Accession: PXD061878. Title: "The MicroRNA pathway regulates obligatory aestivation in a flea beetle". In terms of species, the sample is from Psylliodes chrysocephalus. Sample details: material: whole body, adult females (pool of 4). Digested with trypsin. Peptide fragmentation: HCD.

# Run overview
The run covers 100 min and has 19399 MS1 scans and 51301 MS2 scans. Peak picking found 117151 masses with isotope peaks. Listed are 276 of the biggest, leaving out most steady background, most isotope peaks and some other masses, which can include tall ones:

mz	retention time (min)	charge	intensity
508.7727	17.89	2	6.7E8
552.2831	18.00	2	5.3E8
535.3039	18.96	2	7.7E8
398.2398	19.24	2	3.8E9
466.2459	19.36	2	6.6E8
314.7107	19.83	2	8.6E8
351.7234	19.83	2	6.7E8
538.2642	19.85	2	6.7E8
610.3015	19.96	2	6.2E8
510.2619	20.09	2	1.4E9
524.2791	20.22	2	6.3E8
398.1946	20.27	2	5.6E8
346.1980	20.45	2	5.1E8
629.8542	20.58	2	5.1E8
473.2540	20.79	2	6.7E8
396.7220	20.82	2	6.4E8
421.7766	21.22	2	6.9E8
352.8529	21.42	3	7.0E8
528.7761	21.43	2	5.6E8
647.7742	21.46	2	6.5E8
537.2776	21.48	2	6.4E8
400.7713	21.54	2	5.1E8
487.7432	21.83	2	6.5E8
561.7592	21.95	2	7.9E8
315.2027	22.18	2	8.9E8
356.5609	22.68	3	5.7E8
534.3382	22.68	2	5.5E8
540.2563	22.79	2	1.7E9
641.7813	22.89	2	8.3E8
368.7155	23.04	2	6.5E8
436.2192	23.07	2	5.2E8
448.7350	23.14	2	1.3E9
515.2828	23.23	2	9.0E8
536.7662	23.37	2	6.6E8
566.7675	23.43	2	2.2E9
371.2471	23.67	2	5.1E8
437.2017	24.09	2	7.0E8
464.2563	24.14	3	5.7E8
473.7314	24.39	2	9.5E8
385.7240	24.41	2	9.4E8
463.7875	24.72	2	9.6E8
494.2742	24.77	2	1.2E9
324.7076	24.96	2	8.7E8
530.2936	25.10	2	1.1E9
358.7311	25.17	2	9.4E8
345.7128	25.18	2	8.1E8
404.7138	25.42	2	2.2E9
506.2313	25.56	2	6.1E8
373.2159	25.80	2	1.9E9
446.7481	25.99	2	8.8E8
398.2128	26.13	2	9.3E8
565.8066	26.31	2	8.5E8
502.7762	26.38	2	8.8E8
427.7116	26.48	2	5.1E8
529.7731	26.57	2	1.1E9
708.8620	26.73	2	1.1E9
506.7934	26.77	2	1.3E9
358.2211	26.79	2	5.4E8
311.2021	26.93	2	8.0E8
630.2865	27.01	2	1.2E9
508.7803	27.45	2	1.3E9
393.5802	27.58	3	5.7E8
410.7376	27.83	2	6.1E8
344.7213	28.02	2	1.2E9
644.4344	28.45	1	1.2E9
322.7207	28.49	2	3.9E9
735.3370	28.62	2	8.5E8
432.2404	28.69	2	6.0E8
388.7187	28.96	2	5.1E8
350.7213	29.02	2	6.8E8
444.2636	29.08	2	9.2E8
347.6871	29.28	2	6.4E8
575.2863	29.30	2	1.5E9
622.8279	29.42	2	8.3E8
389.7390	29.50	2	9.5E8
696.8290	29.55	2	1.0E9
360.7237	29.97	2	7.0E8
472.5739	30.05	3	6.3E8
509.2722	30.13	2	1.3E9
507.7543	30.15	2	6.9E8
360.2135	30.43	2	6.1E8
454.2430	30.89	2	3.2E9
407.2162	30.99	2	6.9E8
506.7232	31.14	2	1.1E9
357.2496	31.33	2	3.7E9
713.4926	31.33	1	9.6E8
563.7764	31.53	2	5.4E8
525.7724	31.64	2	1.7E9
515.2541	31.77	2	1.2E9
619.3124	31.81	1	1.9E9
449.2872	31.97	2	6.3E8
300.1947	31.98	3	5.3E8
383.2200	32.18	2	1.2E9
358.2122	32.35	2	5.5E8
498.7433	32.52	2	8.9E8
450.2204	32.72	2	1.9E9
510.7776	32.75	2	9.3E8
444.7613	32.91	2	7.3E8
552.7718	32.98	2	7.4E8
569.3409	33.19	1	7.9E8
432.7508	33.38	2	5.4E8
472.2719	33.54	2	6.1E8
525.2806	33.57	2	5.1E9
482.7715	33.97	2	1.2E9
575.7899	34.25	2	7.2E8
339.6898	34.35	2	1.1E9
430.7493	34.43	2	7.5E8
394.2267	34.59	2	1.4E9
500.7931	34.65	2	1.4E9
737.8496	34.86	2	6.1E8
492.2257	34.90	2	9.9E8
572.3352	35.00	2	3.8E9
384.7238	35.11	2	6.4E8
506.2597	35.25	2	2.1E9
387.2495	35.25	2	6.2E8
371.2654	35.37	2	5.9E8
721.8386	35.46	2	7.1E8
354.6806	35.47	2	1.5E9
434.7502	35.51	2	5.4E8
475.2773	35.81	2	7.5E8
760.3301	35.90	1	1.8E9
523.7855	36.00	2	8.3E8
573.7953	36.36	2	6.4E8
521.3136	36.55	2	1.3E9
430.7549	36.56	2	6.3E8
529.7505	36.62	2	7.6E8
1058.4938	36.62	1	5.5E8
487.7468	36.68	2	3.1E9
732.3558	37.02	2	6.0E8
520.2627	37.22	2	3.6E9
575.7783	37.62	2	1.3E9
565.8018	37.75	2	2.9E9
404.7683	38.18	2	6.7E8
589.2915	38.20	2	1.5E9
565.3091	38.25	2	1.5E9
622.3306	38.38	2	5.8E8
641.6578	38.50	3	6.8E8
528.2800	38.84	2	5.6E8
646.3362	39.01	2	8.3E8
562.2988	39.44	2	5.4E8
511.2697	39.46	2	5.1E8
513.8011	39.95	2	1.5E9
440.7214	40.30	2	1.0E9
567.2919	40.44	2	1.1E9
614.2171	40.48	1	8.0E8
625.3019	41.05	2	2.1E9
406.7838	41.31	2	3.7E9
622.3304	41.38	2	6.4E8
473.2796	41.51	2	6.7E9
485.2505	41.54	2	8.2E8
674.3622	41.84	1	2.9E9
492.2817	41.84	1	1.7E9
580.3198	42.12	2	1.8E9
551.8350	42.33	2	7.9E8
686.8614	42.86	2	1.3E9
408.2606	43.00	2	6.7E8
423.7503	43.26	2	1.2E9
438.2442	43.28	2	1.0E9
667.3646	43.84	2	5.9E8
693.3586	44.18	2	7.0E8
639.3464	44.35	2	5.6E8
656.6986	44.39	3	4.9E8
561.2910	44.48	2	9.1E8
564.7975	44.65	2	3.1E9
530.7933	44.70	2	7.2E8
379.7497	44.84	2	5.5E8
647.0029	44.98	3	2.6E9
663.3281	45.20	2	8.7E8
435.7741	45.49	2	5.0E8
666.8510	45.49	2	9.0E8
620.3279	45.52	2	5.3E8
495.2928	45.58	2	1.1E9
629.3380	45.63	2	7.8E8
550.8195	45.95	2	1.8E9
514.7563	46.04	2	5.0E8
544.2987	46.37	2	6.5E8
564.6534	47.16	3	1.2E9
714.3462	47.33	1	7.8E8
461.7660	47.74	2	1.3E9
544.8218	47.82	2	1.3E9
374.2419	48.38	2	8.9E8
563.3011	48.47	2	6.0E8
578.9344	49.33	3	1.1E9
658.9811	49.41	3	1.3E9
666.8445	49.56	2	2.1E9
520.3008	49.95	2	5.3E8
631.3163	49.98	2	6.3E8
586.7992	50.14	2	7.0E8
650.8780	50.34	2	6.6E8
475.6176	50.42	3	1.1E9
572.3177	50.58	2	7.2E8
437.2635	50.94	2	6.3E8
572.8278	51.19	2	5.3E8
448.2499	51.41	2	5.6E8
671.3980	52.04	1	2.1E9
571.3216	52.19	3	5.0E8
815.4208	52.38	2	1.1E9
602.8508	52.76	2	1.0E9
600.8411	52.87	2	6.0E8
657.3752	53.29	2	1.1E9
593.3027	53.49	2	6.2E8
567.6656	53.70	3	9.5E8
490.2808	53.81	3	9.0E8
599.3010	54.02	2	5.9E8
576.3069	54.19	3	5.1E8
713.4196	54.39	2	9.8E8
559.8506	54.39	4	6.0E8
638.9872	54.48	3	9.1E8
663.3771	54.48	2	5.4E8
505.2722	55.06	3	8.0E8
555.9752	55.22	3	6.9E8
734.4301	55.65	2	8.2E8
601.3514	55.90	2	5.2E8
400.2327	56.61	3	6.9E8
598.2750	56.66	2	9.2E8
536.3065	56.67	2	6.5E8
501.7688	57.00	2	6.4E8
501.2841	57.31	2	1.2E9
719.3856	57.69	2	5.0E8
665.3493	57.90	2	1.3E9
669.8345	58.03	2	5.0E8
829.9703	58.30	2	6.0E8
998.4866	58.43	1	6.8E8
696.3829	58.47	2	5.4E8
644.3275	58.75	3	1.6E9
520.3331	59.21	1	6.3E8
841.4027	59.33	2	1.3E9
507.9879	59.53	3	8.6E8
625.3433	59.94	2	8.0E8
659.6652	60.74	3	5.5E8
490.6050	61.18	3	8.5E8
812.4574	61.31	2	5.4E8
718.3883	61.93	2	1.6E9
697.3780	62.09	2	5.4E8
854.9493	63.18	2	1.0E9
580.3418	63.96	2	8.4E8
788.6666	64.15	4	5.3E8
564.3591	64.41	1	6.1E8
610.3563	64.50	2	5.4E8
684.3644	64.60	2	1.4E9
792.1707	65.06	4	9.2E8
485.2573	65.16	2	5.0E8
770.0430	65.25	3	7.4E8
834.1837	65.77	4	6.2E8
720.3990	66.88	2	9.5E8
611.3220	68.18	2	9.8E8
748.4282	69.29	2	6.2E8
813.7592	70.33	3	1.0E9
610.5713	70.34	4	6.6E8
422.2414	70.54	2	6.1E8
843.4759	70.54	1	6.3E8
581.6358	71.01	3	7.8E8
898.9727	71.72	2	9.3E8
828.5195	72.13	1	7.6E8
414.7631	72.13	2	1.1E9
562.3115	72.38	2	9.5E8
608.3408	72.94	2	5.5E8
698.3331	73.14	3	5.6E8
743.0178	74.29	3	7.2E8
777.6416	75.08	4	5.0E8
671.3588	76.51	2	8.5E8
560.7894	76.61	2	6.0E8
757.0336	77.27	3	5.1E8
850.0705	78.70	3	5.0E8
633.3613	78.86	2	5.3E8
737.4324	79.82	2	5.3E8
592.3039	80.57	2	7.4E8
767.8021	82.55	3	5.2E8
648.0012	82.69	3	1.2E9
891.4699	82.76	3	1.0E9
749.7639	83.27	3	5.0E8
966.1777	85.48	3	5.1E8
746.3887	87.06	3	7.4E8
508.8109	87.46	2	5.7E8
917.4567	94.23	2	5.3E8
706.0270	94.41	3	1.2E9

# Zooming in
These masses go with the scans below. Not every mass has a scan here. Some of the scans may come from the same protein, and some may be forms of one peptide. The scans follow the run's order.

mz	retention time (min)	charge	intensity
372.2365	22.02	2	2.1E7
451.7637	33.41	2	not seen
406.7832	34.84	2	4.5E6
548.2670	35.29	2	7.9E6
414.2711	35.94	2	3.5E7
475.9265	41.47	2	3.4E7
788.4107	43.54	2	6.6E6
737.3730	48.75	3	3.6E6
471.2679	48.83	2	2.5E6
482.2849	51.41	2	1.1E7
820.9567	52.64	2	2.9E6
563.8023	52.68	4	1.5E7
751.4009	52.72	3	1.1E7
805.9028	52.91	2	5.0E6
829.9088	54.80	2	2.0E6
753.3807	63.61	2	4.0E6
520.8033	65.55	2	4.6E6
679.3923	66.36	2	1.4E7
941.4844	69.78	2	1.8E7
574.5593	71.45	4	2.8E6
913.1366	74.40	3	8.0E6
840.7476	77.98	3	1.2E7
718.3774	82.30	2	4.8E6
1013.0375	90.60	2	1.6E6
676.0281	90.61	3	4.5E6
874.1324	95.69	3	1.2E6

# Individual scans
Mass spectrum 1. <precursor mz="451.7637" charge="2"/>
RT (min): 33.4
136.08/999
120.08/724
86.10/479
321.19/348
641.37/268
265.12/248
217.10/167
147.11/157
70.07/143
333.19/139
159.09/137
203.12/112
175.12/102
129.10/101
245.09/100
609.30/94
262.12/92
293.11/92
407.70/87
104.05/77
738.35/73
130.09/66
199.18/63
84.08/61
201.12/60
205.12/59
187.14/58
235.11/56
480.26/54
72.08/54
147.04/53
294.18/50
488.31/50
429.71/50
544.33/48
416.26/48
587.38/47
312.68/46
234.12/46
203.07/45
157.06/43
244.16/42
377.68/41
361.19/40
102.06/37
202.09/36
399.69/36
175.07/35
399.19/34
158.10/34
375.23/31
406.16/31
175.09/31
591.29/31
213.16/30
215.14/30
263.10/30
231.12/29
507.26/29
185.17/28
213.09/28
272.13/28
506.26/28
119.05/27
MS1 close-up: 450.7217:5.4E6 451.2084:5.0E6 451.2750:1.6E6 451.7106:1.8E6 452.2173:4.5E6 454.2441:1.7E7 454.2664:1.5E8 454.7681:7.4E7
Interpretation: SDIVILDK, probability 0.90
Protein: KASH domain-containing protein (PSYICH_LOCUS12718, A0A9P0D983)
Assigned peaks: L/I immonium = 86.10 | y1 = 147.11 | y1-H2O = 129.10 | y1-NH3 = 130.09 | K-NH3 immonium = 84.08 | V immonium = 72.08 | y4 = 488.31 | y5 = 587.38 | b2 = 203.07 | a2 = 175.07 | y3 = 375.23

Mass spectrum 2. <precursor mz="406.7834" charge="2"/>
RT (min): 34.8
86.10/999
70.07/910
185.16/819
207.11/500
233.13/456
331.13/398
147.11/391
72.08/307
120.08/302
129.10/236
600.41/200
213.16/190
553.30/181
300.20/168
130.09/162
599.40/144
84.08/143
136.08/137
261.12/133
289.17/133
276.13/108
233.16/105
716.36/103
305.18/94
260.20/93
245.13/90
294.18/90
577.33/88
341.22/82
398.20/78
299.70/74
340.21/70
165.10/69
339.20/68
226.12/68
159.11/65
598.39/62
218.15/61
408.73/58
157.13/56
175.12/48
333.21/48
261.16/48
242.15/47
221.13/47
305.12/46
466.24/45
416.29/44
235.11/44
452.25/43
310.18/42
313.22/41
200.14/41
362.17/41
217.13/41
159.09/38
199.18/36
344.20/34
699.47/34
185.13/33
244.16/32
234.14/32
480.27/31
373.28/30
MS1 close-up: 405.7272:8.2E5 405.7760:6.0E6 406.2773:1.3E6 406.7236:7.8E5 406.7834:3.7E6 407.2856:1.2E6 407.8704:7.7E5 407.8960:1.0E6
Interpretation: IVAIGVIK, probability 0.98
Protein: Exportin-2 (PSYICH_LOCUS1093, A0A9P0CFQ9)
Assigned peaks: L/I immonium = 86.10 | a2 = 185.16 | y1 = 147.11 | V immonium = 72.08 | y1-H2O = 129.10 | y6 = 600.41 | b2 = 213.16 | y1-NH3 = 130.09 | K-NH3 immonium = 84.08 | y2 = 260.20 | internal-VAIG = 341.22 | internal-AIG = 242.15 | y4 = 416.29 | y7 = 699.47

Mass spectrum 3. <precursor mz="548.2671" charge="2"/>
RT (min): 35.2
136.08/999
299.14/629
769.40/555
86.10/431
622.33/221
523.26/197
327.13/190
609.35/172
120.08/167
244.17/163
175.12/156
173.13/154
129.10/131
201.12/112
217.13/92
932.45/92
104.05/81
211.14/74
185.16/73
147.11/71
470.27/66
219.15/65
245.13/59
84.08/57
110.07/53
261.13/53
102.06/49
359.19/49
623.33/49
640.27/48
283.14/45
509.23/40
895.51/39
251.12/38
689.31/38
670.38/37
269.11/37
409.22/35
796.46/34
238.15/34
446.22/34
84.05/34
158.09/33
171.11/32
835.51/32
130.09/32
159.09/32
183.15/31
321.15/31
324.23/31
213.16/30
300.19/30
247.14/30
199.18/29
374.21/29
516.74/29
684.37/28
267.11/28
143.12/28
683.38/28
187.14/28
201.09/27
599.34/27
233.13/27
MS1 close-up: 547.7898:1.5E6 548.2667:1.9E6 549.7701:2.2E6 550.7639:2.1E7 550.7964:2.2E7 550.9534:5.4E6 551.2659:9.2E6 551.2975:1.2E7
Interpretation: YYFVNAYR, probability 0.99
Protein: C-type lectin domain-containing protein (PSYICH_LOCUS13209, A0A9P0D6T7)
Assigned peaks: Y immonium = 136.08 | a2 = 299.14 | y6 = 769.40 | y5 = 622.33 | y4 = 523.26 | b2 = 327.13 | F immonium = 120.08 | y1 = 175.12 | y7 = 932.45 | internal-FV-CO = 219.15 | y3 = 409.22 | y1-NH3 = 158.09 | y2-NH3 = 321.15 | internal-FV = 247.14

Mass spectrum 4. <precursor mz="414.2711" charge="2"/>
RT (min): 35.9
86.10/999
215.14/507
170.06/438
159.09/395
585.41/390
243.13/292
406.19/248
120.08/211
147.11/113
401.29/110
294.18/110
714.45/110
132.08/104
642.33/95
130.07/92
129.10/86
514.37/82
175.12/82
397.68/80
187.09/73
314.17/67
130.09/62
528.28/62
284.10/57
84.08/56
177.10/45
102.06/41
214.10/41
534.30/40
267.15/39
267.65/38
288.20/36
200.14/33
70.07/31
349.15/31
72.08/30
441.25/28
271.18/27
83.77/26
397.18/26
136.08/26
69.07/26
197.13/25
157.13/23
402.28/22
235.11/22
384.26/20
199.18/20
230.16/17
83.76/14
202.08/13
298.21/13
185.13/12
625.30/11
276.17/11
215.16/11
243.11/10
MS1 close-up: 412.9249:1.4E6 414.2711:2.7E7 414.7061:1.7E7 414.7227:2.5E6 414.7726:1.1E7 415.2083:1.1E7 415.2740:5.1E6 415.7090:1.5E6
Interpretation: IEAILIR, probability 0.50 or LEALIIR, probability 0.50
Protein: KASH domain-containing protein (PSYICH_LOCUS12718, A0A9P0D983)
Assigned peaks (first sequence): L/I immonium = 86.10 | a2 = 215.14 | y5 = 585.41 | b2 = 243.13 | y3 = 401.29 | y6 = 714.45 | y4 = 514.37 | y1 = 175.12 | b3 = 314.17 | E immonium = 102.06 | y2 = 288.20 | y2-NH3 = 271.18 | internal-AI-CO = 157.13 | y3-NH3 = 384.26 | internal-AIL = 298.21 | internal-AI = 185.13

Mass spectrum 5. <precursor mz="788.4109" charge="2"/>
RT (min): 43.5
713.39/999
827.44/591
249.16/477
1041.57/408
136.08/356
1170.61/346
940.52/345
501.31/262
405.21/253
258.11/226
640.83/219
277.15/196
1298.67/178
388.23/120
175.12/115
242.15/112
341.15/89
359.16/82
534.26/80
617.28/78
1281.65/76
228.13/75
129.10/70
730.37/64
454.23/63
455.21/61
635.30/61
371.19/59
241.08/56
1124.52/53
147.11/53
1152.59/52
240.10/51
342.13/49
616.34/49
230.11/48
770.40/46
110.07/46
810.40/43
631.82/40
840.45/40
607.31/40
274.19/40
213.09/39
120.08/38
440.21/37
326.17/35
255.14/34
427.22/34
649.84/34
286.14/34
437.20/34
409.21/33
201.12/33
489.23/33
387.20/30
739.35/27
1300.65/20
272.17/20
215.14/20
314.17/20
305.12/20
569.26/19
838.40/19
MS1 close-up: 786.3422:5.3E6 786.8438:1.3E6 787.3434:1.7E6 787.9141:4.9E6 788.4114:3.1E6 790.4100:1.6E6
Interpretation: YLQETLNPDINVR picked at isotope +1, probability 0.99
Protein: Exportin-2 (PSYICH_LOCUS1093, A0A9P0CFQ9)
Assigned peaks: y6 = 713.39 | y7 = 827.44 | a2 = 249.16 | y9 = 1041.57 | Y immonium = 136.08 | y10 = 1170.61 | y8 = 940.52 | y4 = 501.31 | b3 = 405.21 | internal-QE = 258.11 | y11-H2O++ = 640.83 | b2 = 277.15 | y11 = 1298.67 | y3 = 388.23 | y1 = 175.12 | internal-LQ = 242.15 | internal-QET-H2O = 341.15 | internal-QET = 359.16 | b4 = 534.26 | y11-NH3 = 1281.65 | internal-LN = 228.13 | b6-H2O = 730.37 | b5 = 635.30 | internal-LQE = 371.19 | y10-H2O = 1152.59 | internal-QE-H2O = 240.10 | y5 = 616.34 | internal-QE-CO = 230.11 | y7-NH3 = 810.40 | a5 = 607.31 | y2 = 274.19 | internal-PD = 213.09 | internal-LNPD = 440.21 | internal-PDI = 326.17 | y11++ = 649.84 | b3-H2O = 387.20 | internal-TL = 215.14

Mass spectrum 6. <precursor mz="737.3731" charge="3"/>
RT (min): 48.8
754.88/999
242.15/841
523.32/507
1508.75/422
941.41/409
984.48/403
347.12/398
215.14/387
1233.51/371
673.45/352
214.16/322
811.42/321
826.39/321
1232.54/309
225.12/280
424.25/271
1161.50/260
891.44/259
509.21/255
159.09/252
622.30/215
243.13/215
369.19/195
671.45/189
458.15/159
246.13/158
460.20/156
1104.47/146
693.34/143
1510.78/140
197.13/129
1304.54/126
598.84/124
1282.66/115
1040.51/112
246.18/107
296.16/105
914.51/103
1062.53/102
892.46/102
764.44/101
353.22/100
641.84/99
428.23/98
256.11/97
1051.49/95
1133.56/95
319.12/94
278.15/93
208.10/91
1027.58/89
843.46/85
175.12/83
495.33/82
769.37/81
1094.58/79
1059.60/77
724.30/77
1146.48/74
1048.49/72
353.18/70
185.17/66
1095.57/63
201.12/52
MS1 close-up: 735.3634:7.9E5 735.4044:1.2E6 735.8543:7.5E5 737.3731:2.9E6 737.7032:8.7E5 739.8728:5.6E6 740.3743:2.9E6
Interpretation: IQWC(+57.02)LPESTSDKYNLQVK picked at isotope +1, probability 0.99
Protein: KASH domain-containing protein (PSYICH_LOCUS12718, A0A9P0D983)
Assigned peaks: y13++ = 754.88 | b2 = 242.15 | y13 = 1508.75 | y16++ = 984.48 | a2 = 214.16 | y14++ = 811.42 | b2-NH3 = 225.12 | y15++ = 891.44 | W immonium = 159.09 | internal-WC(+57.02)L = 460.20 | y11 = 1282.66 | y2 = 246.18 | y6 = 764.44 | y11++ = 641.84 | b3 = 428.23 | y9 = 1094.58 | y17++ = 1048.49

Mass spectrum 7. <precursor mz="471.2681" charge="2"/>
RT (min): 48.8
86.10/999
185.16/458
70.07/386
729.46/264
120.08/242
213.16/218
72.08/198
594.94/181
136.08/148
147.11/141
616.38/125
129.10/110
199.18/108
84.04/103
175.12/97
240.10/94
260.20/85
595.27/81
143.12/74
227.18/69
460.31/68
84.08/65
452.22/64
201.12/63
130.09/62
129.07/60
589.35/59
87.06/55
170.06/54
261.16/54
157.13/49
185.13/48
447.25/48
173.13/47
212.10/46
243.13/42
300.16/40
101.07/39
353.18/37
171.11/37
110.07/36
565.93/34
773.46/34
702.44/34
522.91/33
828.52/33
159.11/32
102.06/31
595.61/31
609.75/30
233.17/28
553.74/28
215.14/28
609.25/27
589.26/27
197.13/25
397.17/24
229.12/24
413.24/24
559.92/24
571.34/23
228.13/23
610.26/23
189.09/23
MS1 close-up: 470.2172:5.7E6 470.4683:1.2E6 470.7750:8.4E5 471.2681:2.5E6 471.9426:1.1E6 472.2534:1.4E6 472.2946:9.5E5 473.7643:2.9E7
Interpretation: (-17.03)-QQLETVLK, probability 0.99
Protein: KASH domain-containing protein (PSYICH_LOCUS12718, A0A9P0D983)
Assigned peaks: L/I immonium = 86.10 | V immonium = 72.08 | y1 = 147.11 | y1-H2O = 129.10 | a1 = 84.04 | b2 = 240.10 | y2 = 260.20 | y4 = 460.31 | K-NH3 immonium = 84.08 | y1-NH3 = 130.09 | y5 = 589.35 | a2 = 212.10 | Q immonium = 101.07 | b3 = 353.18 | y6 = 702.44 | E immonium = 102.06 | y5-H2O = 571.34

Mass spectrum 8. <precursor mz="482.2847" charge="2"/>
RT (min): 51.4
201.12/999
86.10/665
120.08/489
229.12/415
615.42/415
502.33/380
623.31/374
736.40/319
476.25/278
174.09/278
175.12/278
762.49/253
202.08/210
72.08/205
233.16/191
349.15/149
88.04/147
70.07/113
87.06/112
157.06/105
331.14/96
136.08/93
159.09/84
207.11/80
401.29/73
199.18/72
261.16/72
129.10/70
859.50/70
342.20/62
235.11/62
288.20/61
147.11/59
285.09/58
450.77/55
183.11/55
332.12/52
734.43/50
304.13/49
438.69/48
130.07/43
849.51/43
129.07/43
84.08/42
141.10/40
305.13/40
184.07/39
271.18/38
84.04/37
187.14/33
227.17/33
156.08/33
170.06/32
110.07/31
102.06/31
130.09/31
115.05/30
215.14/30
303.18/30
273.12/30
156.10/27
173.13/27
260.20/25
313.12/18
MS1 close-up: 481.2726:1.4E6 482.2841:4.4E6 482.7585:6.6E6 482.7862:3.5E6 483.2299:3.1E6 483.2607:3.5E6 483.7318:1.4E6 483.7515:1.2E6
Interpretation: NSFLTILR, probability 0.99
Protein: C-type lectin domain-containing protein (PSYICH_LOCUS13209, A0A9P0D6T7)
Assigned peaks: L/I immonium = 86.10 | F immonium = 120.08 | y5 = 615.42 | y4 = 502.33 | a2 = 174.09 | y1 = 175.12 | y6 = 762.49 | b2 = 202.08 | internal-FL-CO = 233.16 | b3 = 349.15 | a1 = 87.06 | b3-H2O = 331.14 | internal-SF-CO = 207.11 | y3 = 401.29 | internal-IL-CO = 199.18 | internal-FL = 261.16 | internal-SF = 235.11 | y2 = 288.20 | b3-NH3 = 332.12 | b2-H2O = 184.07 | y2-NH3 = 271.18 | internal-LT-CO = 187.14 | internal-IL = 227.17 | internal-LT = 215.14
Probable second peptide in the scan: DILFSVDR, 2+, precursor 482.76. Ions: b2 = 229.12 | b3 = 342.20 | y4 = 476.25 | y5 = 623.31 | y6 = 736.40

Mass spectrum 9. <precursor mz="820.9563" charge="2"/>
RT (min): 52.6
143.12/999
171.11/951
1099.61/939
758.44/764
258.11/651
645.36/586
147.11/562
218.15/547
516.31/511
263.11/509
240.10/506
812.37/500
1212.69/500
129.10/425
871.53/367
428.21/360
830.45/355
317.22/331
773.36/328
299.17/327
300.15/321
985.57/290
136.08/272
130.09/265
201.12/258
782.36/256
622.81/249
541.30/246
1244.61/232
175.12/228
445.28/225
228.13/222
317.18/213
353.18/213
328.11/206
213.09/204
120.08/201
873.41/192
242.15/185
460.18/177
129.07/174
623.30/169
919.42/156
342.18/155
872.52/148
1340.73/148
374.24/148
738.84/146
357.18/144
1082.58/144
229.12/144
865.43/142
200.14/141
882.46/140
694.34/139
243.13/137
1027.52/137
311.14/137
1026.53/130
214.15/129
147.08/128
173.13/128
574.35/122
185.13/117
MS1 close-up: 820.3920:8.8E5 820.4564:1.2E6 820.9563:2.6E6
Interpretation: AVEQLNNLLEAQVAK picked at isotope +1, probability 0.99
Protein: KASH domain-containing protein (PSYICH_LOCUS12718, A0A9P0D983)
Assigned peaks: a2 = 143.12 | b2 = 171.11 | y10 = 1099.61 | y7 = 758.44 | internal-EQ = 258.11 | y6 = 645.36 | y1 = 147.11 | y2 = 218.15 | y5 = 516.31 | internal-EQ-H2O = 240.10 | y11 = 1212.69 | y1-H2O = 129.10 | y8 = 871.53 | b4 = 428.21 | y3 = 317.22 | internal-AQV = 299.17 | b3 = 300.15 | y9 = 985.57 | y1-NH3 = 130.09 | y2-NH3 = 201.12 | b5 = 541.30 | y4 = 445.28 | internal-LN = 228.13 | internal-QL = 242.15 | internal-LNN = 342.18 | internal-VEQ = 357.18 | y10-NH3 = 1082.58 | internal-VE = 229.12 | b8-NH3 = 865.43 | y2-H2O = 200.14 | b8 = 882.46 | internal-LE = 243.13 | internal-QL-CO = 214.15

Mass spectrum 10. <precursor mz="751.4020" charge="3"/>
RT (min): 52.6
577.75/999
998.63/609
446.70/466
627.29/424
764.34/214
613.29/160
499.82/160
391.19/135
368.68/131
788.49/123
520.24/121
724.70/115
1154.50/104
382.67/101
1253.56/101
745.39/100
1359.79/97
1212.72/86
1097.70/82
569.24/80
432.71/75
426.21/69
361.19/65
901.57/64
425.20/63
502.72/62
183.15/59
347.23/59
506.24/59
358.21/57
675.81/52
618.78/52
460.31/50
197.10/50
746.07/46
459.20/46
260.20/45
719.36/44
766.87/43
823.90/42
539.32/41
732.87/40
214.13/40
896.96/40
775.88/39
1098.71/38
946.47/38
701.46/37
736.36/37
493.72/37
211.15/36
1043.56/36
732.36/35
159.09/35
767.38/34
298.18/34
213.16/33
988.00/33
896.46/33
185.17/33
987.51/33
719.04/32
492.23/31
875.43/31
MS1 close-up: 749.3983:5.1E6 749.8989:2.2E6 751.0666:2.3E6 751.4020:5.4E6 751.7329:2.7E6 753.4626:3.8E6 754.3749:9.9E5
Interpretation: GRPDNSHQFDVPLSLQLSLK picked at isotope +1, probability 0.99
Protein: C-type lectin domain-containing protein (PSYICH_LOCUS13209, A0A9P0D6T7)
Assigned peaks: b10++ = 577.75 | y9 = 998.63 | b8++ = 446.70 | b6 = 627.29 | b7 = 764.34 | y9++ = 499.82 | y7 = 788.49 | b9++ = 520.24 | b10 = 1154.50 | b7++ = 382.67 | b11 = 1253.56 | parent-NH3+++ = 745.39 | y12 = 1359.79 | y11 = 1212.72 | y10 = 1097.70 | b10-NH3++ = 569.24 | b4 = 426.21 | y8 = 901.57 | internal-PL-CO = 183.15 | y3 = 347.23 | b12++ = 675.81 | b11-NH3++ = 618.78 | y4 = 460.31 | b2-NH3 = 197.10 | y2 = 260.20 | b14-H2O++ = 766.87 | b15-NH3++ = 823.90 | internal-PLSLQ = 539.32 | b13++ isotope = 732.87 | b2 = 214.13 | b14++ = 775.88 | y6 = 701.46 | internal-PL = 211.15 | b13++ = 732.36 | internal-PLS = 298.18

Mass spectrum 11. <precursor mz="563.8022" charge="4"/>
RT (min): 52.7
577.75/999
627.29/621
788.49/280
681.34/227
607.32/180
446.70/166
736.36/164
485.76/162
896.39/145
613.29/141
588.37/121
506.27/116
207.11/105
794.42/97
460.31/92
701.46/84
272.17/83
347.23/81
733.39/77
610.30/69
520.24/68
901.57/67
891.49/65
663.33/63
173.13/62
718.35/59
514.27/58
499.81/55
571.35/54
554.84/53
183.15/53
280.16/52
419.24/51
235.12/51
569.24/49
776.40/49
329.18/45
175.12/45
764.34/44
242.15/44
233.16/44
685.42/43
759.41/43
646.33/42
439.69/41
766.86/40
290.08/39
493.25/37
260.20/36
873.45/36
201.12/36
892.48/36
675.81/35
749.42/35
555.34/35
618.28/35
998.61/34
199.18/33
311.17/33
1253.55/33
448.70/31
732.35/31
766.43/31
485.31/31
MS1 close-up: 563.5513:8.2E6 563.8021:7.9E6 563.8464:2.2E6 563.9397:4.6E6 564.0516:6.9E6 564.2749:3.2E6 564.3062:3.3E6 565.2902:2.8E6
Interpretation: GRPDNSHQFDVPLSLQLSLK picked at isotope +1, probability 0.99
Protein: C-type lectin domain-containing protein (PSYICH_LOCUS13209, A0A9P0D6T7)
Assigned peaks: b10++ = 577.75 | b6 = 627.29 | y7 = 788.49 | b8++ = 446.70 | y5 = 588.37 | y4 = 460.31 | y6 = 701.46 | y3 = 347.23 | b9++ = 520.24 | y8 = 901.57 | internal-LS-CO = 173.13 | y9++ = 499.81 | y5-NH3 = 571.35 | b10-NH3++ = 569.24 | internal-SLQ = 329.18 | b7 = 764.34 | internal-LQ = 242.15 | b14-H2O++ = 766.86 | y2 = 260.20 | internal-LS = 201.12 | b12++ = 675.81 | b11-H2O++ = 618.28 | y9 = 998.61 | internal-SLQ-H2O = 311.17 | b11 = 1253.55 | b13++ = 732.35

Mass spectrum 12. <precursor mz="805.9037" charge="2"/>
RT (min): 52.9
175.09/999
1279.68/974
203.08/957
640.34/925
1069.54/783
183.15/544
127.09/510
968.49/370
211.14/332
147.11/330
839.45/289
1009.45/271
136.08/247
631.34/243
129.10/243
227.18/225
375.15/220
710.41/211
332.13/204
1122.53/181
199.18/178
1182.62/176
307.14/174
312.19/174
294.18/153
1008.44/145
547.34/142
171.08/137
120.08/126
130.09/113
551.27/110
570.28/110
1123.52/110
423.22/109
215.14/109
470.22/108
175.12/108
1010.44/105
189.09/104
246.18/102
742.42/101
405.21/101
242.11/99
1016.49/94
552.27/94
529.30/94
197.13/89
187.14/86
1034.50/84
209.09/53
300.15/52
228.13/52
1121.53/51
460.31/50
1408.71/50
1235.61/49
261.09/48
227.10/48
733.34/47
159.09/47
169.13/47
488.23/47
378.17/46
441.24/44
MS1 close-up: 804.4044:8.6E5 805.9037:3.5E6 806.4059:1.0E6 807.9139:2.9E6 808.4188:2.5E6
Interpretation: AMEPLTEEYSTLVK, probability 0.99
Protein: KASH domain-containing protein (PSYICH_LOCUS12718, A0A9P0D983)
Assigned peaks: a2 = 175.09 | y11 = 1279.68 | b2 = 203.08 | y11++ = 640.34 | y9 = 1069.54 | internal-PL-CO = 183.15 | y8 = 968.49 | internal-PL = 211.14 | y1 = 147.11 | y7 = 839.45 | Y immonium = 136.08 | y11-H2O++ = 631.34 | y1-H2O = 129.10 | y6 = 710.41 | b3 = 332.13 | y10 = 1182.62 | internal-PLT = 312.19 | internal-PLT-H2O = 294.18 | y5 = 547.34 | internal-ST-H2O = 171.08 | y1-NH3 = 130.09 | internal-PLTEE = 570.28 | internal-LT = 215.14 | internal-ST = 189.09 | y2 = 246.18 | internal-LT-H2O = 197.13 | internal-LT-CO = 187.14 | internal-EP-H2O = 209.09 | y4 = 460.31 | y12 = 1408.71 | internal-ME = 261.09 | internal-EP = 227.10 | internal-PLTEEY = 733.34 | internal-EPLT = 441.24

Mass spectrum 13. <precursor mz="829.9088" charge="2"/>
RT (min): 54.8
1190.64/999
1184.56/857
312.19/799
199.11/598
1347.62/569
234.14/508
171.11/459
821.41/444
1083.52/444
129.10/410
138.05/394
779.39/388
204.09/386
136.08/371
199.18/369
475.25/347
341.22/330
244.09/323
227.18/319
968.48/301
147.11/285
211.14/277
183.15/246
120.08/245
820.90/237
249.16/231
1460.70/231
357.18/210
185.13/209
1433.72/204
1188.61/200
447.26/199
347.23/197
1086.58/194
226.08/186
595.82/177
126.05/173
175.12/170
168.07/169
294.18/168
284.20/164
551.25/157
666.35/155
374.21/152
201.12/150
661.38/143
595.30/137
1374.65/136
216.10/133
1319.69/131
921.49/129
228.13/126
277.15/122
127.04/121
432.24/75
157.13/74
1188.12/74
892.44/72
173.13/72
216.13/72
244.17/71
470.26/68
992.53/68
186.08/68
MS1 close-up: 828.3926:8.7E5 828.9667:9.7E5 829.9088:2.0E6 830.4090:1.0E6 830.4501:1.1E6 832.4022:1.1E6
Interpretation: TPLYTDFC(+57.02)GGSLISK, probability 0.99
Protein: Peptidase S1 domain-containing protein (PSYICH_LOCUS12800, A0A9P0D629)
Assigned peaks: y11 = 1184.56 | b3 = 312.19 | b2 = 199.11 | y12 = 1347.62 | y2 = 234.14 | a2 = 171.11 | y8 = 821.41 | y10 = 1083.52 | y1-H2O = 129.10 | y14++ = 779.39 | Y immonium = 136.08 | internal-LI-CO = 199.18 | b4 = 475.25 | internal-LI = 227.18 | y9 = 968.48 | y1 = 147.11 | internal-PL = 211.14 | internal-PL-CO = 183.15 | F immonium = 120.08 | parent-H2O++ = 820.90 | internal-LY-CO = 249.16 | y13 = 1460.70 | a4 = 447.26 | y3 = 347.23 | b3-H2O = 294.18 | a3 = 284.20 | internal-PLY = 374.21 | internal-SL = 201.12 | y7 = 661.38 | internal-LY = 277.15 | internal-SL-CO = 173.13 | y2-H2O = 216.13

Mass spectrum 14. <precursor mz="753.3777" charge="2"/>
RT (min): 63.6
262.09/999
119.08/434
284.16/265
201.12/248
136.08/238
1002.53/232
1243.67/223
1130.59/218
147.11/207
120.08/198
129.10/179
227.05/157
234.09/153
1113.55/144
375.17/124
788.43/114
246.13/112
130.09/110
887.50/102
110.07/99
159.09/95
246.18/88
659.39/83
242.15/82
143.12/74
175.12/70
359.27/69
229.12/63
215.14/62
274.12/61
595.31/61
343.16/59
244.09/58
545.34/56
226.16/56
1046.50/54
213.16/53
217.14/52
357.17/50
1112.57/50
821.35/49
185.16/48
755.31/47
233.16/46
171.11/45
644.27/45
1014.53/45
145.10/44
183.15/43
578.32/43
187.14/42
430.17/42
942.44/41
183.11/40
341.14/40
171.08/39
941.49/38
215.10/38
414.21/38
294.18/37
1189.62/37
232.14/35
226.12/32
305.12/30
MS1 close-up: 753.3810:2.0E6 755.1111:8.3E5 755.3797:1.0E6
Interpretation: TC(+57.02)IQDVENWLVK picked at isotope +1, probability 0.99
Protein: KASH domain-containing protein (PSYICH_LOCUS12718, A0A9P0D983)
Assigned peaks: b2 = 262.09 | internal-VE-CO = 201.12 | y8 = 1002.53 | y10 = 1243.67 | y9 = 1130.59 | y1 = 147.11 | y1-H2O = 129.10 | a2 = 234.09 | y9-NH3 = 1113.55 | b3 = 375.17 | y6 = 788.43 | internal-C(+57.02)I-CO = 246.13 | y1-NH3 = 130.09 | y7 = 887.50 | W immonium = 159.09 | y2 = 246.18 | y5 = 659.39 | internal-IQ = 242.15 | y3 = 359.27 | internal-VE = 229.12 | internal-C(+57.02)I = 274.12 | internal-QDV = 343.16 | internal-QD = 244.09 | y4 = 545.34 | internal-LV = 213.16 | internal-IQD = 357.17 | y9-H2O = 1112.57 | internal-LV-CO = 185.16 | internal-ENW = 430.17 | internal-DV = 215.10 | internal-NWL = 414.21

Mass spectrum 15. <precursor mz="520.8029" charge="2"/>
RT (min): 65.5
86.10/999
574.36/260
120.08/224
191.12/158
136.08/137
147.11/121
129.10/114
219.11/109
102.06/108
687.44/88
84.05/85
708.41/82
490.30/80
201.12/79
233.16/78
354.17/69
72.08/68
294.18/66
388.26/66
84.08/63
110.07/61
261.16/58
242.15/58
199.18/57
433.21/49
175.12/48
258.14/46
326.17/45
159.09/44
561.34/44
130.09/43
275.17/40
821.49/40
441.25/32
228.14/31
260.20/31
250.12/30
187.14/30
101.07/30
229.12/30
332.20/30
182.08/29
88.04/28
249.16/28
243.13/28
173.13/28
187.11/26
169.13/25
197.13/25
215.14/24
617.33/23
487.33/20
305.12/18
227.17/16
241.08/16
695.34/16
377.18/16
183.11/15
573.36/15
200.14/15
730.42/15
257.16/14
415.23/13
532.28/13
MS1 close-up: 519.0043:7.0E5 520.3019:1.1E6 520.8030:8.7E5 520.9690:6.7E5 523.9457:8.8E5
Interpretation: (-17.03)-QEIISVLQK, probability 0.99
Protein: KASH domain-containing protein (PSYICH_LOCUS12718, A0A9P0D983)
Assigned peaks: L/I immonium = 86.10 | y5 = 574.36 | y1 = 147.11 | y1-H2O = 129.10 | E immonium = 102.06 | y6 = 687.44 | a1 = 84.05 | internal-IS = 201.12 | b3 = 354.17 | V immonium = 72.08 | y3 = 388.26 | K-NH3 immonium = 84.08 | internal-LQ = 242.15 | internal-II-CO = 199.18 | y2-NH3 = 258.14 | a3 = 326.17 | y1-NH3 = 130.09 | y2 = 275.17 | Q immonium = 101.07 | internal-EI = 243.13 | internal-IS-CO = 173.13 | internal-SV = 187.11 | internal-EI-CO = 215.14 | y4 = 487.33 | internal-II = 227.17 | b2 = 241.08 | internal-IS-H2O = 183.11 | y2-H2O = 257.16

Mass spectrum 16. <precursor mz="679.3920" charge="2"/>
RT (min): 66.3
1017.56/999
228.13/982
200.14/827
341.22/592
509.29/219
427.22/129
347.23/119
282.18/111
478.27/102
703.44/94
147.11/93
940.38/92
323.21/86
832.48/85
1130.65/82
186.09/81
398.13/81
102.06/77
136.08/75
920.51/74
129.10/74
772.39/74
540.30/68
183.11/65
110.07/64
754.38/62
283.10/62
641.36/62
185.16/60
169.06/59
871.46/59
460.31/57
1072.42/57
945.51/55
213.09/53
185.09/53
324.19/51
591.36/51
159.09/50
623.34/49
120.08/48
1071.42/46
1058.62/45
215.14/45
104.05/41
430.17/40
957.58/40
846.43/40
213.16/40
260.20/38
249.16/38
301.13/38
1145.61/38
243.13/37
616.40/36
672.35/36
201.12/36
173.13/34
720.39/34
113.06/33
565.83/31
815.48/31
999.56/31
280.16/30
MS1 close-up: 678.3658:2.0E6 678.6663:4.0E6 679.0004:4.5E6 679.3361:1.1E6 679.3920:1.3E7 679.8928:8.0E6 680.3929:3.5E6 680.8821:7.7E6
Interpretation: NLIPSLEITMVK, probability 0.98
Protein: KASH domain-containing protein (PSYICH_LOCUS12718, A0A9P0D983)
Assigned peaks: y9 = 1017.56 | b2 = 228.13 | a2 = 200.14 | b3 = 341.22 | y9++ = 509.29 | internal-PSLE = 427.22 | y4 = 478.27 | y1 = 147.11 | b3-H2O = 323.21 | y10 = 1130.65 | E immonium = 102.06 | y8 = 920.51 | y1-H2O = 129.10 | internal-PSLEI = 540.30 | internal-SL-H2O = 183.11 | internal-PS = 185.09 | b3-NH3 = 324.19 | y5 = 591.36 | internal-IT = 215.14 | M immonium = 104.05 | internal-LE = 243.13 | internal-SL = 201.12 | internal-SL-CO = 173.13 | y6 = 720.39 | y10++ = 565.83 | y9-H2O = 999.56

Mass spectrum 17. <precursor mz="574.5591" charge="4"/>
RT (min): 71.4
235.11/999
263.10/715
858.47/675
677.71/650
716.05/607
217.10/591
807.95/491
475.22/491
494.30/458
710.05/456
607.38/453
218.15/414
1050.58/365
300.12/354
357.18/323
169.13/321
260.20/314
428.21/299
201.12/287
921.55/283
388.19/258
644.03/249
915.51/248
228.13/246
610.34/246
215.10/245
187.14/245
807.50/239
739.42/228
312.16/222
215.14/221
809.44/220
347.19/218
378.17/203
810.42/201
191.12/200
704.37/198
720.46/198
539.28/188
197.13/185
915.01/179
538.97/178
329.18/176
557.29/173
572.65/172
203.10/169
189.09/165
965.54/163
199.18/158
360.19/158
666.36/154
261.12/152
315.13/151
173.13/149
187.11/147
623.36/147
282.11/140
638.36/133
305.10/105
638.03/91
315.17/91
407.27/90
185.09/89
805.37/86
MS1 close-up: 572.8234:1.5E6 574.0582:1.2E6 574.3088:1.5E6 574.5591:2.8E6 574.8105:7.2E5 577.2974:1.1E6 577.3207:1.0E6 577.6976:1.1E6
Interpretation: FDTTITHADKIENSLLSFLK picked at isotope +2, probability 0.99
Protein: KASH domain-containing protein (PSYICH_LOCUS12718, A0A9P0D983)
Assigned peaks: a2 = 235.11 | b2 = 263.10 | y15++ = 858.47 | y18+++ = 677.71 | y19+++ = 716.05 | y14++ = 807.95 | y4 = 494.30 | y5 = 607.38 | y9 = 1050.58 | internal-IEN = 357.18 | y2 = 260.20 | internal-SL = 201.12 | y8 = 921.55 | y17+++ = 644.03 | y16++ isotope = 915.51 | y16+++ = 610.34 | internal-TI-CO = 187.14 | y7 = 807.50 | y13++ = 739.42 | internal-TI = 215.14 | y6 = 720.46 | internal-TI-H2O = 197.13 | y16++ = 915.01 | y14+++ = 538.97 | y15+++ = 572.65 | internal-TT = 203.10 | y17++ = 965.54 | internal-SL-CO = 173.13 | internal-ADK = 315.17 | y3 = 407.27 | internal-TT-H2O = 185.09

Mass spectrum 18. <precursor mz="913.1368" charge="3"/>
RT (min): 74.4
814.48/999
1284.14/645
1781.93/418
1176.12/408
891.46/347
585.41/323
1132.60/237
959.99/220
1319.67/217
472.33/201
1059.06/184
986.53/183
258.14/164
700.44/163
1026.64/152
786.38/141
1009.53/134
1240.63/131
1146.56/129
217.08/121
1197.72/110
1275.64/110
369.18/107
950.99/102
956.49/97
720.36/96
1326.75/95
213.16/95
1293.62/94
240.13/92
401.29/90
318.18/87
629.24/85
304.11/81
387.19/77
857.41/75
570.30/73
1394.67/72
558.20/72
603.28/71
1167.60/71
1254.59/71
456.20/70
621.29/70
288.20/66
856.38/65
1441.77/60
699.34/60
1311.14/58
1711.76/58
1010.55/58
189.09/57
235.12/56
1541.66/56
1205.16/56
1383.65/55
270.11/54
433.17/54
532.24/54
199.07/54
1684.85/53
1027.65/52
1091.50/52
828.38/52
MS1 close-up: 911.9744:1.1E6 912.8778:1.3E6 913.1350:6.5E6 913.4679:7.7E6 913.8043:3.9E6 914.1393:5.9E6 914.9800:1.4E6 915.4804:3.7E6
Interpretation: VASESFVVHPGWDEGNLVNDIALIR, probability 0.99
Protein: Peptidase S1 domain-containing protein (PSYICH_LOCUS12800, A0A9P0D629)
Assigned peaks: y7 = 814.48 | y23++ = 1284.14 | y16 = 1781.93 | y21++ = 1176.12 | y16++ = 891.46 | y5 = 585.41 | y20++ = 1132.60 | y17++ = 959.99 | y24++ = 1319.67 | y4 = 472.33 | y19++ = 1059.06 | b3 = 258.14 | y6 = 700.44 | y9 = 1026.64 | y18++ = 1009.53 | y22++ = 1240.63 | internal-SE = 217.08 | y23-NH3++ = 1275.64 | b4-H2O = 369.18 | y17-H2O++ = 950.99 | b9 = 956.49 | b7 = 720.36 | y12 = 1326.75 | internal-LV = 213.16 | b3-H2O = 240.13 | y3 = 401.29 | internal-SES = 304.11 | b4 = 387.19 | b6-H2O = 603.28 | y21-NH3++ = 1167.60 | b6 = 621.29 | y2 = 288.20 | b16++ = 856.38 | y13 = 1441.77 | y24-NH3++ = 1311.14 | b16 = 1711.76 | internal-SE-CO = 189.09 | internal-HP = 235.12 | internal-SE-H2O = 199.07 | y15 = 1684.85

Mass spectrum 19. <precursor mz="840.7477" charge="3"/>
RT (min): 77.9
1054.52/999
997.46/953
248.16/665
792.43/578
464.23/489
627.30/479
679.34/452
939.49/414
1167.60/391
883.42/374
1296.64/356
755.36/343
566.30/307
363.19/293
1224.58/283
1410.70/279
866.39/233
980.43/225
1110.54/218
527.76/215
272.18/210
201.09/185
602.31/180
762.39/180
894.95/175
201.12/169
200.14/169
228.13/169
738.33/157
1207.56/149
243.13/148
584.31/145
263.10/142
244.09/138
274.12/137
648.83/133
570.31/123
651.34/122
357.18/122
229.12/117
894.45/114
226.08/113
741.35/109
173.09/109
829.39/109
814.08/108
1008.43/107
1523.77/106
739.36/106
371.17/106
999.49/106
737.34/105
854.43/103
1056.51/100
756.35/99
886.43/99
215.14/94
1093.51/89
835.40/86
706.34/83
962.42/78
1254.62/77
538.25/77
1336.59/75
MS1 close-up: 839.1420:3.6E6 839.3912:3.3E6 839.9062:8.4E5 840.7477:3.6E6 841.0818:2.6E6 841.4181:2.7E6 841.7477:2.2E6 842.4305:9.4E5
Interpretation: AELDHLLFDLENLNQQYTDTK, probability 0.99
Protein: KASH domain-containing protein (PSYICH_LOCUS12718, A0A9P0D983)
Assigned peaks: b9 = 1054.52 | y8 = 997.46 | y2 = 248.16 | b7 = 792.43 | y4 = 464.23 | y5 = 627.30 | b6 = 679.34 | b8 = 939.49 | b10 = 1167.60 | y7 = 883.42 | b11 = 1296.64 | y6 = 755.36 | y3 = 363.19 | y10 = 1224.58 | b12 = 1410.70 | y7-NH3 = 866.39 | y8-NH3 = 980.43 | y9 = 1110.54 | b9++ = 527.76 | b2 = 201.09 | b13++ = 762.39 | internal-LD-CO = 201.12 | internal-NL-CO = 200.14 | internal-NL = 228.13 | y6-NH3 = 738.33 | y10-NH3 = 1207.56 | internal-EL = 243.13 | b10++ = 584.31 | internal-FD = 263.10 | internal-EN = 244.09 | b11++ = 648.83 | a6 = 651.34 | internal-LEN = 357.18 | internal-LD = 229.12 | internal-EN-H2O = 226.08 | a2 = 173.09 | b13 = 1523.77 | internal-NQQ = 371.17 | y6-H2O = 737.34 | internal-EL-CO = 215.14 | y9-NH3 = 1093.51 | y11-NH3 = 1336.59

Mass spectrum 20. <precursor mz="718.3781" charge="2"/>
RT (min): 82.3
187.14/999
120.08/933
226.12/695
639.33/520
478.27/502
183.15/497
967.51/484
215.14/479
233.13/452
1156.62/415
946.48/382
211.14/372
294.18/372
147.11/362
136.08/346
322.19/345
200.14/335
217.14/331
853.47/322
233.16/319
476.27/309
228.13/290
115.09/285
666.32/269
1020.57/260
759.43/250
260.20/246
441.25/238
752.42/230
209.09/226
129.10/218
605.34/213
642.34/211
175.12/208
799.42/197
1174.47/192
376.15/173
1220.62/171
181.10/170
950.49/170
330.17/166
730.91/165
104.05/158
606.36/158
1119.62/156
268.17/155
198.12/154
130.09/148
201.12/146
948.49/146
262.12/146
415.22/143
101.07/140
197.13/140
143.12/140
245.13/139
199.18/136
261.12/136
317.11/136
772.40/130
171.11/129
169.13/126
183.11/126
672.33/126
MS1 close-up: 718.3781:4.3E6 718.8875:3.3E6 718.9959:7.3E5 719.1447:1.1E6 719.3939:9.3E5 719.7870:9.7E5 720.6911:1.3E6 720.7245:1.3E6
Interpretation: (-17.03)-QPLFNTIYSEIK, probability 0.99
Protein: KASH domain-containing protein (PSYICH_LOCUS12718, A0A9P0D983)
Assigned peaks: F immonium = 120.08 | y5 = 639.33 | y8 = 967.51 | a3 = 294.18 | y1 = 147.11 | Y immonium = 136.08 | y7 = 853.47 | y4 = 476.27 | b6-H2O = 666.32 | y2 = 260.20 | y6 = 752.42 | b2 = 209.09 | y1-H2O = 129.10 | a2 = 181.10 | y8-NH3 = 950.49 | internal-SEI = 330.17 | y1-NH3 = 130.09 | Q immonium = 101.07

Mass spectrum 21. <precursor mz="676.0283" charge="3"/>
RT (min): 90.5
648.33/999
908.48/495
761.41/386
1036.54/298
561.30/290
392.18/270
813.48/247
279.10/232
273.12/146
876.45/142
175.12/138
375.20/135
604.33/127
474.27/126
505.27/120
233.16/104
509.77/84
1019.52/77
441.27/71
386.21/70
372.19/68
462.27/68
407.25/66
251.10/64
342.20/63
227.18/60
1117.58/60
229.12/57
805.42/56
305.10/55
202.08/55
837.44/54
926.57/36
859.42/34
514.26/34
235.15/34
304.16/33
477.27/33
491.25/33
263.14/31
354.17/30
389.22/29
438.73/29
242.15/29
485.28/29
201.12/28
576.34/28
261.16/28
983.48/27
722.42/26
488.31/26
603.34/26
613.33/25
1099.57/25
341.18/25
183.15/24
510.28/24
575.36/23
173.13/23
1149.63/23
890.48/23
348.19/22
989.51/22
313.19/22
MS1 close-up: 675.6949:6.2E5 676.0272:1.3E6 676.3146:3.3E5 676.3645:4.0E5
Interpretation: YDLLVSNALQFLSSVAER picked at isotope +1, probability 0.99
Protein: Exportin-2 (PSYICH_LOCUS1093, A0A9P0CFQ9)
Assigned peaks: y6 = 648.33 | y8 = 908.48 | y7 = 761.41 | y9 = 1036.54 | y5 = 561.30 | b3 = 392.18 | b2 = 279.10 | internal-SNA = 273.12 | b8 = 876.45 | y1 = 175.12 | y3 = 375.20 | b5 = 604.33 | y4 = 474.27 | b4 = 505.27 | internal-FL-CO = 233.16 | y9-H2O++ = 509.77 | y9-NH3 = 1019.52 | internal-DLLV = 441.27 | internal-SNAL = 386.21 | a2 = 251.10 | internal-DLL = 342.20 | internal-LL = 227.18 | b10 = 1117.58 | internal-DL = 229.12 | b7 = 805.42 | internal-SN = 202.08 | b8-NH3 = 859.42 | y2 = 304.16 | a4 = 477.27 | internal-LQF = 389.22 | internal-LQ = 242.15 | internal-LS = 201.12 | a5 = 576.34 | internal-FL = 261.16 | b10-H2O = 1099.57 | internal-LS-CO = 173.13 | y10 = 1149.63 | y8-H2O = 890.48 | internal-FLS = 348.19 | internal-ALQ = 313.19

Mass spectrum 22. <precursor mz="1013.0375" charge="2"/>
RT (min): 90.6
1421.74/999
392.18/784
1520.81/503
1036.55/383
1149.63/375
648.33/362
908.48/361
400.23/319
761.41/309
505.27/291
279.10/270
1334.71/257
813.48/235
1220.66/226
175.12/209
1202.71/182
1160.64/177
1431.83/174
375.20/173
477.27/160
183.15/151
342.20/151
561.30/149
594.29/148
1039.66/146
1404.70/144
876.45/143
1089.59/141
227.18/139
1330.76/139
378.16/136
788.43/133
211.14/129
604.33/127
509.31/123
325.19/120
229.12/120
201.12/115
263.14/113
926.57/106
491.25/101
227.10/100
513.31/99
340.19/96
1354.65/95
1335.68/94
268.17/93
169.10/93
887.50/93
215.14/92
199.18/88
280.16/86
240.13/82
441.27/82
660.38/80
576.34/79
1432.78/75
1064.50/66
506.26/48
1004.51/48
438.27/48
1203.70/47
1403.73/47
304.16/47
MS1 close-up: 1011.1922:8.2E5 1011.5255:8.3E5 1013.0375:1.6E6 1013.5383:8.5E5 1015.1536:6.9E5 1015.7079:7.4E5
Interpretation: YDLLVSNALQFLSSVAER, probability 0.99
Protein: Exportin-2 (PSYICH_LOCUS1093, A0A9P0CFQ9)
Assigned peaks: y13 = 1421.74 | b3 = 392.18 | y14 = 1520.81 | y9 = 1036.55 | y10 = 1149.63 | y6 = 648.33 | y8 = 908.48 | y7 = 761.41 | b4 = 505.27 | b2 = 279.10 | y12 = 1334.71 | y11 = 1220.66 | y1 = 175.12 | y3 = 375.20 | a4 = 477.27 | internal-DLL = 342.20 | y5 = 561.30 | y13-NH3 = 1404.70 | b8 = 876.45 | internal-LL = 227.18 | b5 = 604.33 | internal-DL = 229.12 | internal-LS = 201.12 | internal-LL-CO = 199.18 | internal-DLLV = 441.27 | a5 = 576.34 | y13-H2O = 1403.73 | y2 = 304.16

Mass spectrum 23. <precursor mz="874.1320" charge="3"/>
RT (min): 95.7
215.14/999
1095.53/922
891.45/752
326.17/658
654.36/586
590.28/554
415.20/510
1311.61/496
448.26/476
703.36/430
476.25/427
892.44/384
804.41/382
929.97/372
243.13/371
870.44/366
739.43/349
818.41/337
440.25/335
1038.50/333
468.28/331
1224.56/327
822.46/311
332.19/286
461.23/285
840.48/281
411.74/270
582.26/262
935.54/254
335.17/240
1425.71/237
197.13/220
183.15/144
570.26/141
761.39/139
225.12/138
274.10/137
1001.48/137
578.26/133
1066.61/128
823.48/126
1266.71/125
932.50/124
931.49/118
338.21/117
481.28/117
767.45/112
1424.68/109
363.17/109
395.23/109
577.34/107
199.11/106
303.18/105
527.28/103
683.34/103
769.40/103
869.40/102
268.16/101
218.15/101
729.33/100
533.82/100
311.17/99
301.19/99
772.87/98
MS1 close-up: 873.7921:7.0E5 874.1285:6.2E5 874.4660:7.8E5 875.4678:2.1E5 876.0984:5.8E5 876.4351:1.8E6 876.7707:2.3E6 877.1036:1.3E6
Interpretation: EIPTLQSLVTLLSEGFSTLEENAK picked at isotope +1, probability 0.99
Protein: KASH domain-containing protein (PSYICH_LOCUS12718, A0A9P0D983)
Assigned peaks: a2 = 215.14 | y10 = 1095.53 | y8 = 891.45 | y5 = 590.28 | y12 = 1311.61 | y6 = 703.36 | y7 = 804.41 | b2 = 243.13 | internal-PTLQ = 440.25 | y9 = 1038.50 | y11 = 1224.56 | y3 = 332.19 | y4 = 461.23 | b2-H2O = 225.12 | internal-SEG = 274.10 | y13 = 1424.68 | internal-PTLQS = 527.28 | b7 = 769.40 | y2 = 218.15

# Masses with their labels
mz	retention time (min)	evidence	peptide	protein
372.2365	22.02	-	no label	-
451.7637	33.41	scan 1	SDIVILDK	KASH domain-containing protein (A0A9P0D983)
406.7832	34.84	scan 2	IVAIGVIK	Exportin-2 (A0A9P0CFQ9)
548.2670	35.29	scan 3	YYFVNAYR	C-type lectin domain-containing protein (A0A9P0D6T7)
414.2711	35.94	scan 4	IEAILIR (I or L uncertain)	KASH domain-containing protein (A0A9P0D983)
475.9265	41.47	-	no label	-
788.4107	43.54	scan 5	YLQETLNPDINVR picked at isotope +1	Exportin-2 (A0A9P0CFQ9)
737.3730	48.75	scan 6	IQWC(+57.02)LPESTSDKYNLQVK picked at isotope +1	KASH domain-containing protein (A0A9P0D983)
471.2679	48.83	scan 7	(-17.03)-QQLETVLK	KASH domain-containing protein (A0A9P0D983)
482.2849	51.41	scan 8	NSFLTILR	C-type lectin domain-containing protein (A0A9P0D6T7)
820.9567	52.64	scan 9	AVEQLNNLLEAQVAK picked at isotope +1	KASH domain-containing protein (A0A9P0D983)
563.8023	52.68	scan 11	GRPDNSHQFDVPLSLQLSLK picked at isotope +1	C-type lectin domain-containing protein (A0A9P0D6T7)
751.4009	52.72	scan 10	GRPDNSHQFDVPLSLQLSLK picked at isotope +1	C-type lectin domain-containing protein (A0A9P0D6T7)
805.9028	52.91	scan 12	AMEPLTEEYSTLVK	KASH domain-containing protein (A0A9P0D983)
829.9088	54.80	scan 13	TPLYTDFC(+57.02)GGSLISK	Peptidase S1 domain-containing protein (A0A9P0D629)
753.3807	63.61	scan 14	TC(+57.02)IQDVENWLVK picked at isotope +1	KASH domain-containing protein (A0A9P0D983)
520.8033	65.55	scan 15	(-17.03)-QEIISVLQK	KASH domain-containing protein (A0A9P0D983)
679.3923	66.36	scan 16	NLIPSLEITMVK	KASH domain-containing protein (A0A9P0D983)
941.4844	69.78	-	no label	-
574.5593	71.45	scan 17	FDTTITHADKIENSLLSFLK picked at isotope +2	KASH domain-containing protein (A0A9P0D983)
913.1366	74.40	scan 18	VASESFVVHPGWDEGNLVNDIALIR	Peptidase S1 domain-containing protein (A0A9P0D629)
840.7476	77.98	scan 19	AELDHLLFDLENLNQQYTDTK	KASH domain-containing protein (A0A9P0D983)
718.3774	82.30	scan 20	(-17.03)-QPLFNTIYSEIK	KASH domain-containing protein (A0A9P0D983)
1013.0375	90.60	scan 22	YDLLVSNALQFLSSVAER	Exportin-2 (A0A9P0CFQ9)
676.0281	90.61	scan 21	YDLLVSNALQFLSSVAER picked at isotope +1	Exportin-2 (A0A9P0CFQ9)
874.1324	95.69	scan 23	EIPTLQSLVTLLSEGFSTLEENAK picked at isotope +1	KASH domain-containing protein (A0A9P0D983)

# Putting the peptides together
- Scans 1, 4, 6, 7, 9, 12, 14, 15, 16, 17, 19, 20 and 23: 13 peptides of KASH domain-containing protein (PSYICH_LOCUS12718, A0A9P0D983). These scans cover residues 47-53, 56-67, 188-196, 659-670, 680-693, 770-777, 854-868, 1105-1128, 1228-1247, 1268-1285, 1327-1347, 1468-1479 and 1731-1738 of its 17371 residues.
- Scans 2, 5, 21 and 22: 3 peptides of Exportin-2 (PSYICH_LOCUS1093, A0A9P0CFQ9). These scans cover residues 14-26, 311-328 and 840-847 of its 968 residues.
- Scans 3, 8, 10 and 11: 3 peptides of C-type lectin domain-containing protein (PSYICH_LOCUS13209, A0A9P0D6T7). These scans cover residues 210-217, 398-417 and 507-514 of its 1112 residues.
- Scans 13 and 18: 2 peptides of Peptidase S1 domain-containing protein (PSYICH_LOCUS12800, A0A9P0D629). These scans cover residues 64-78 and 114-138 of its 277 residues.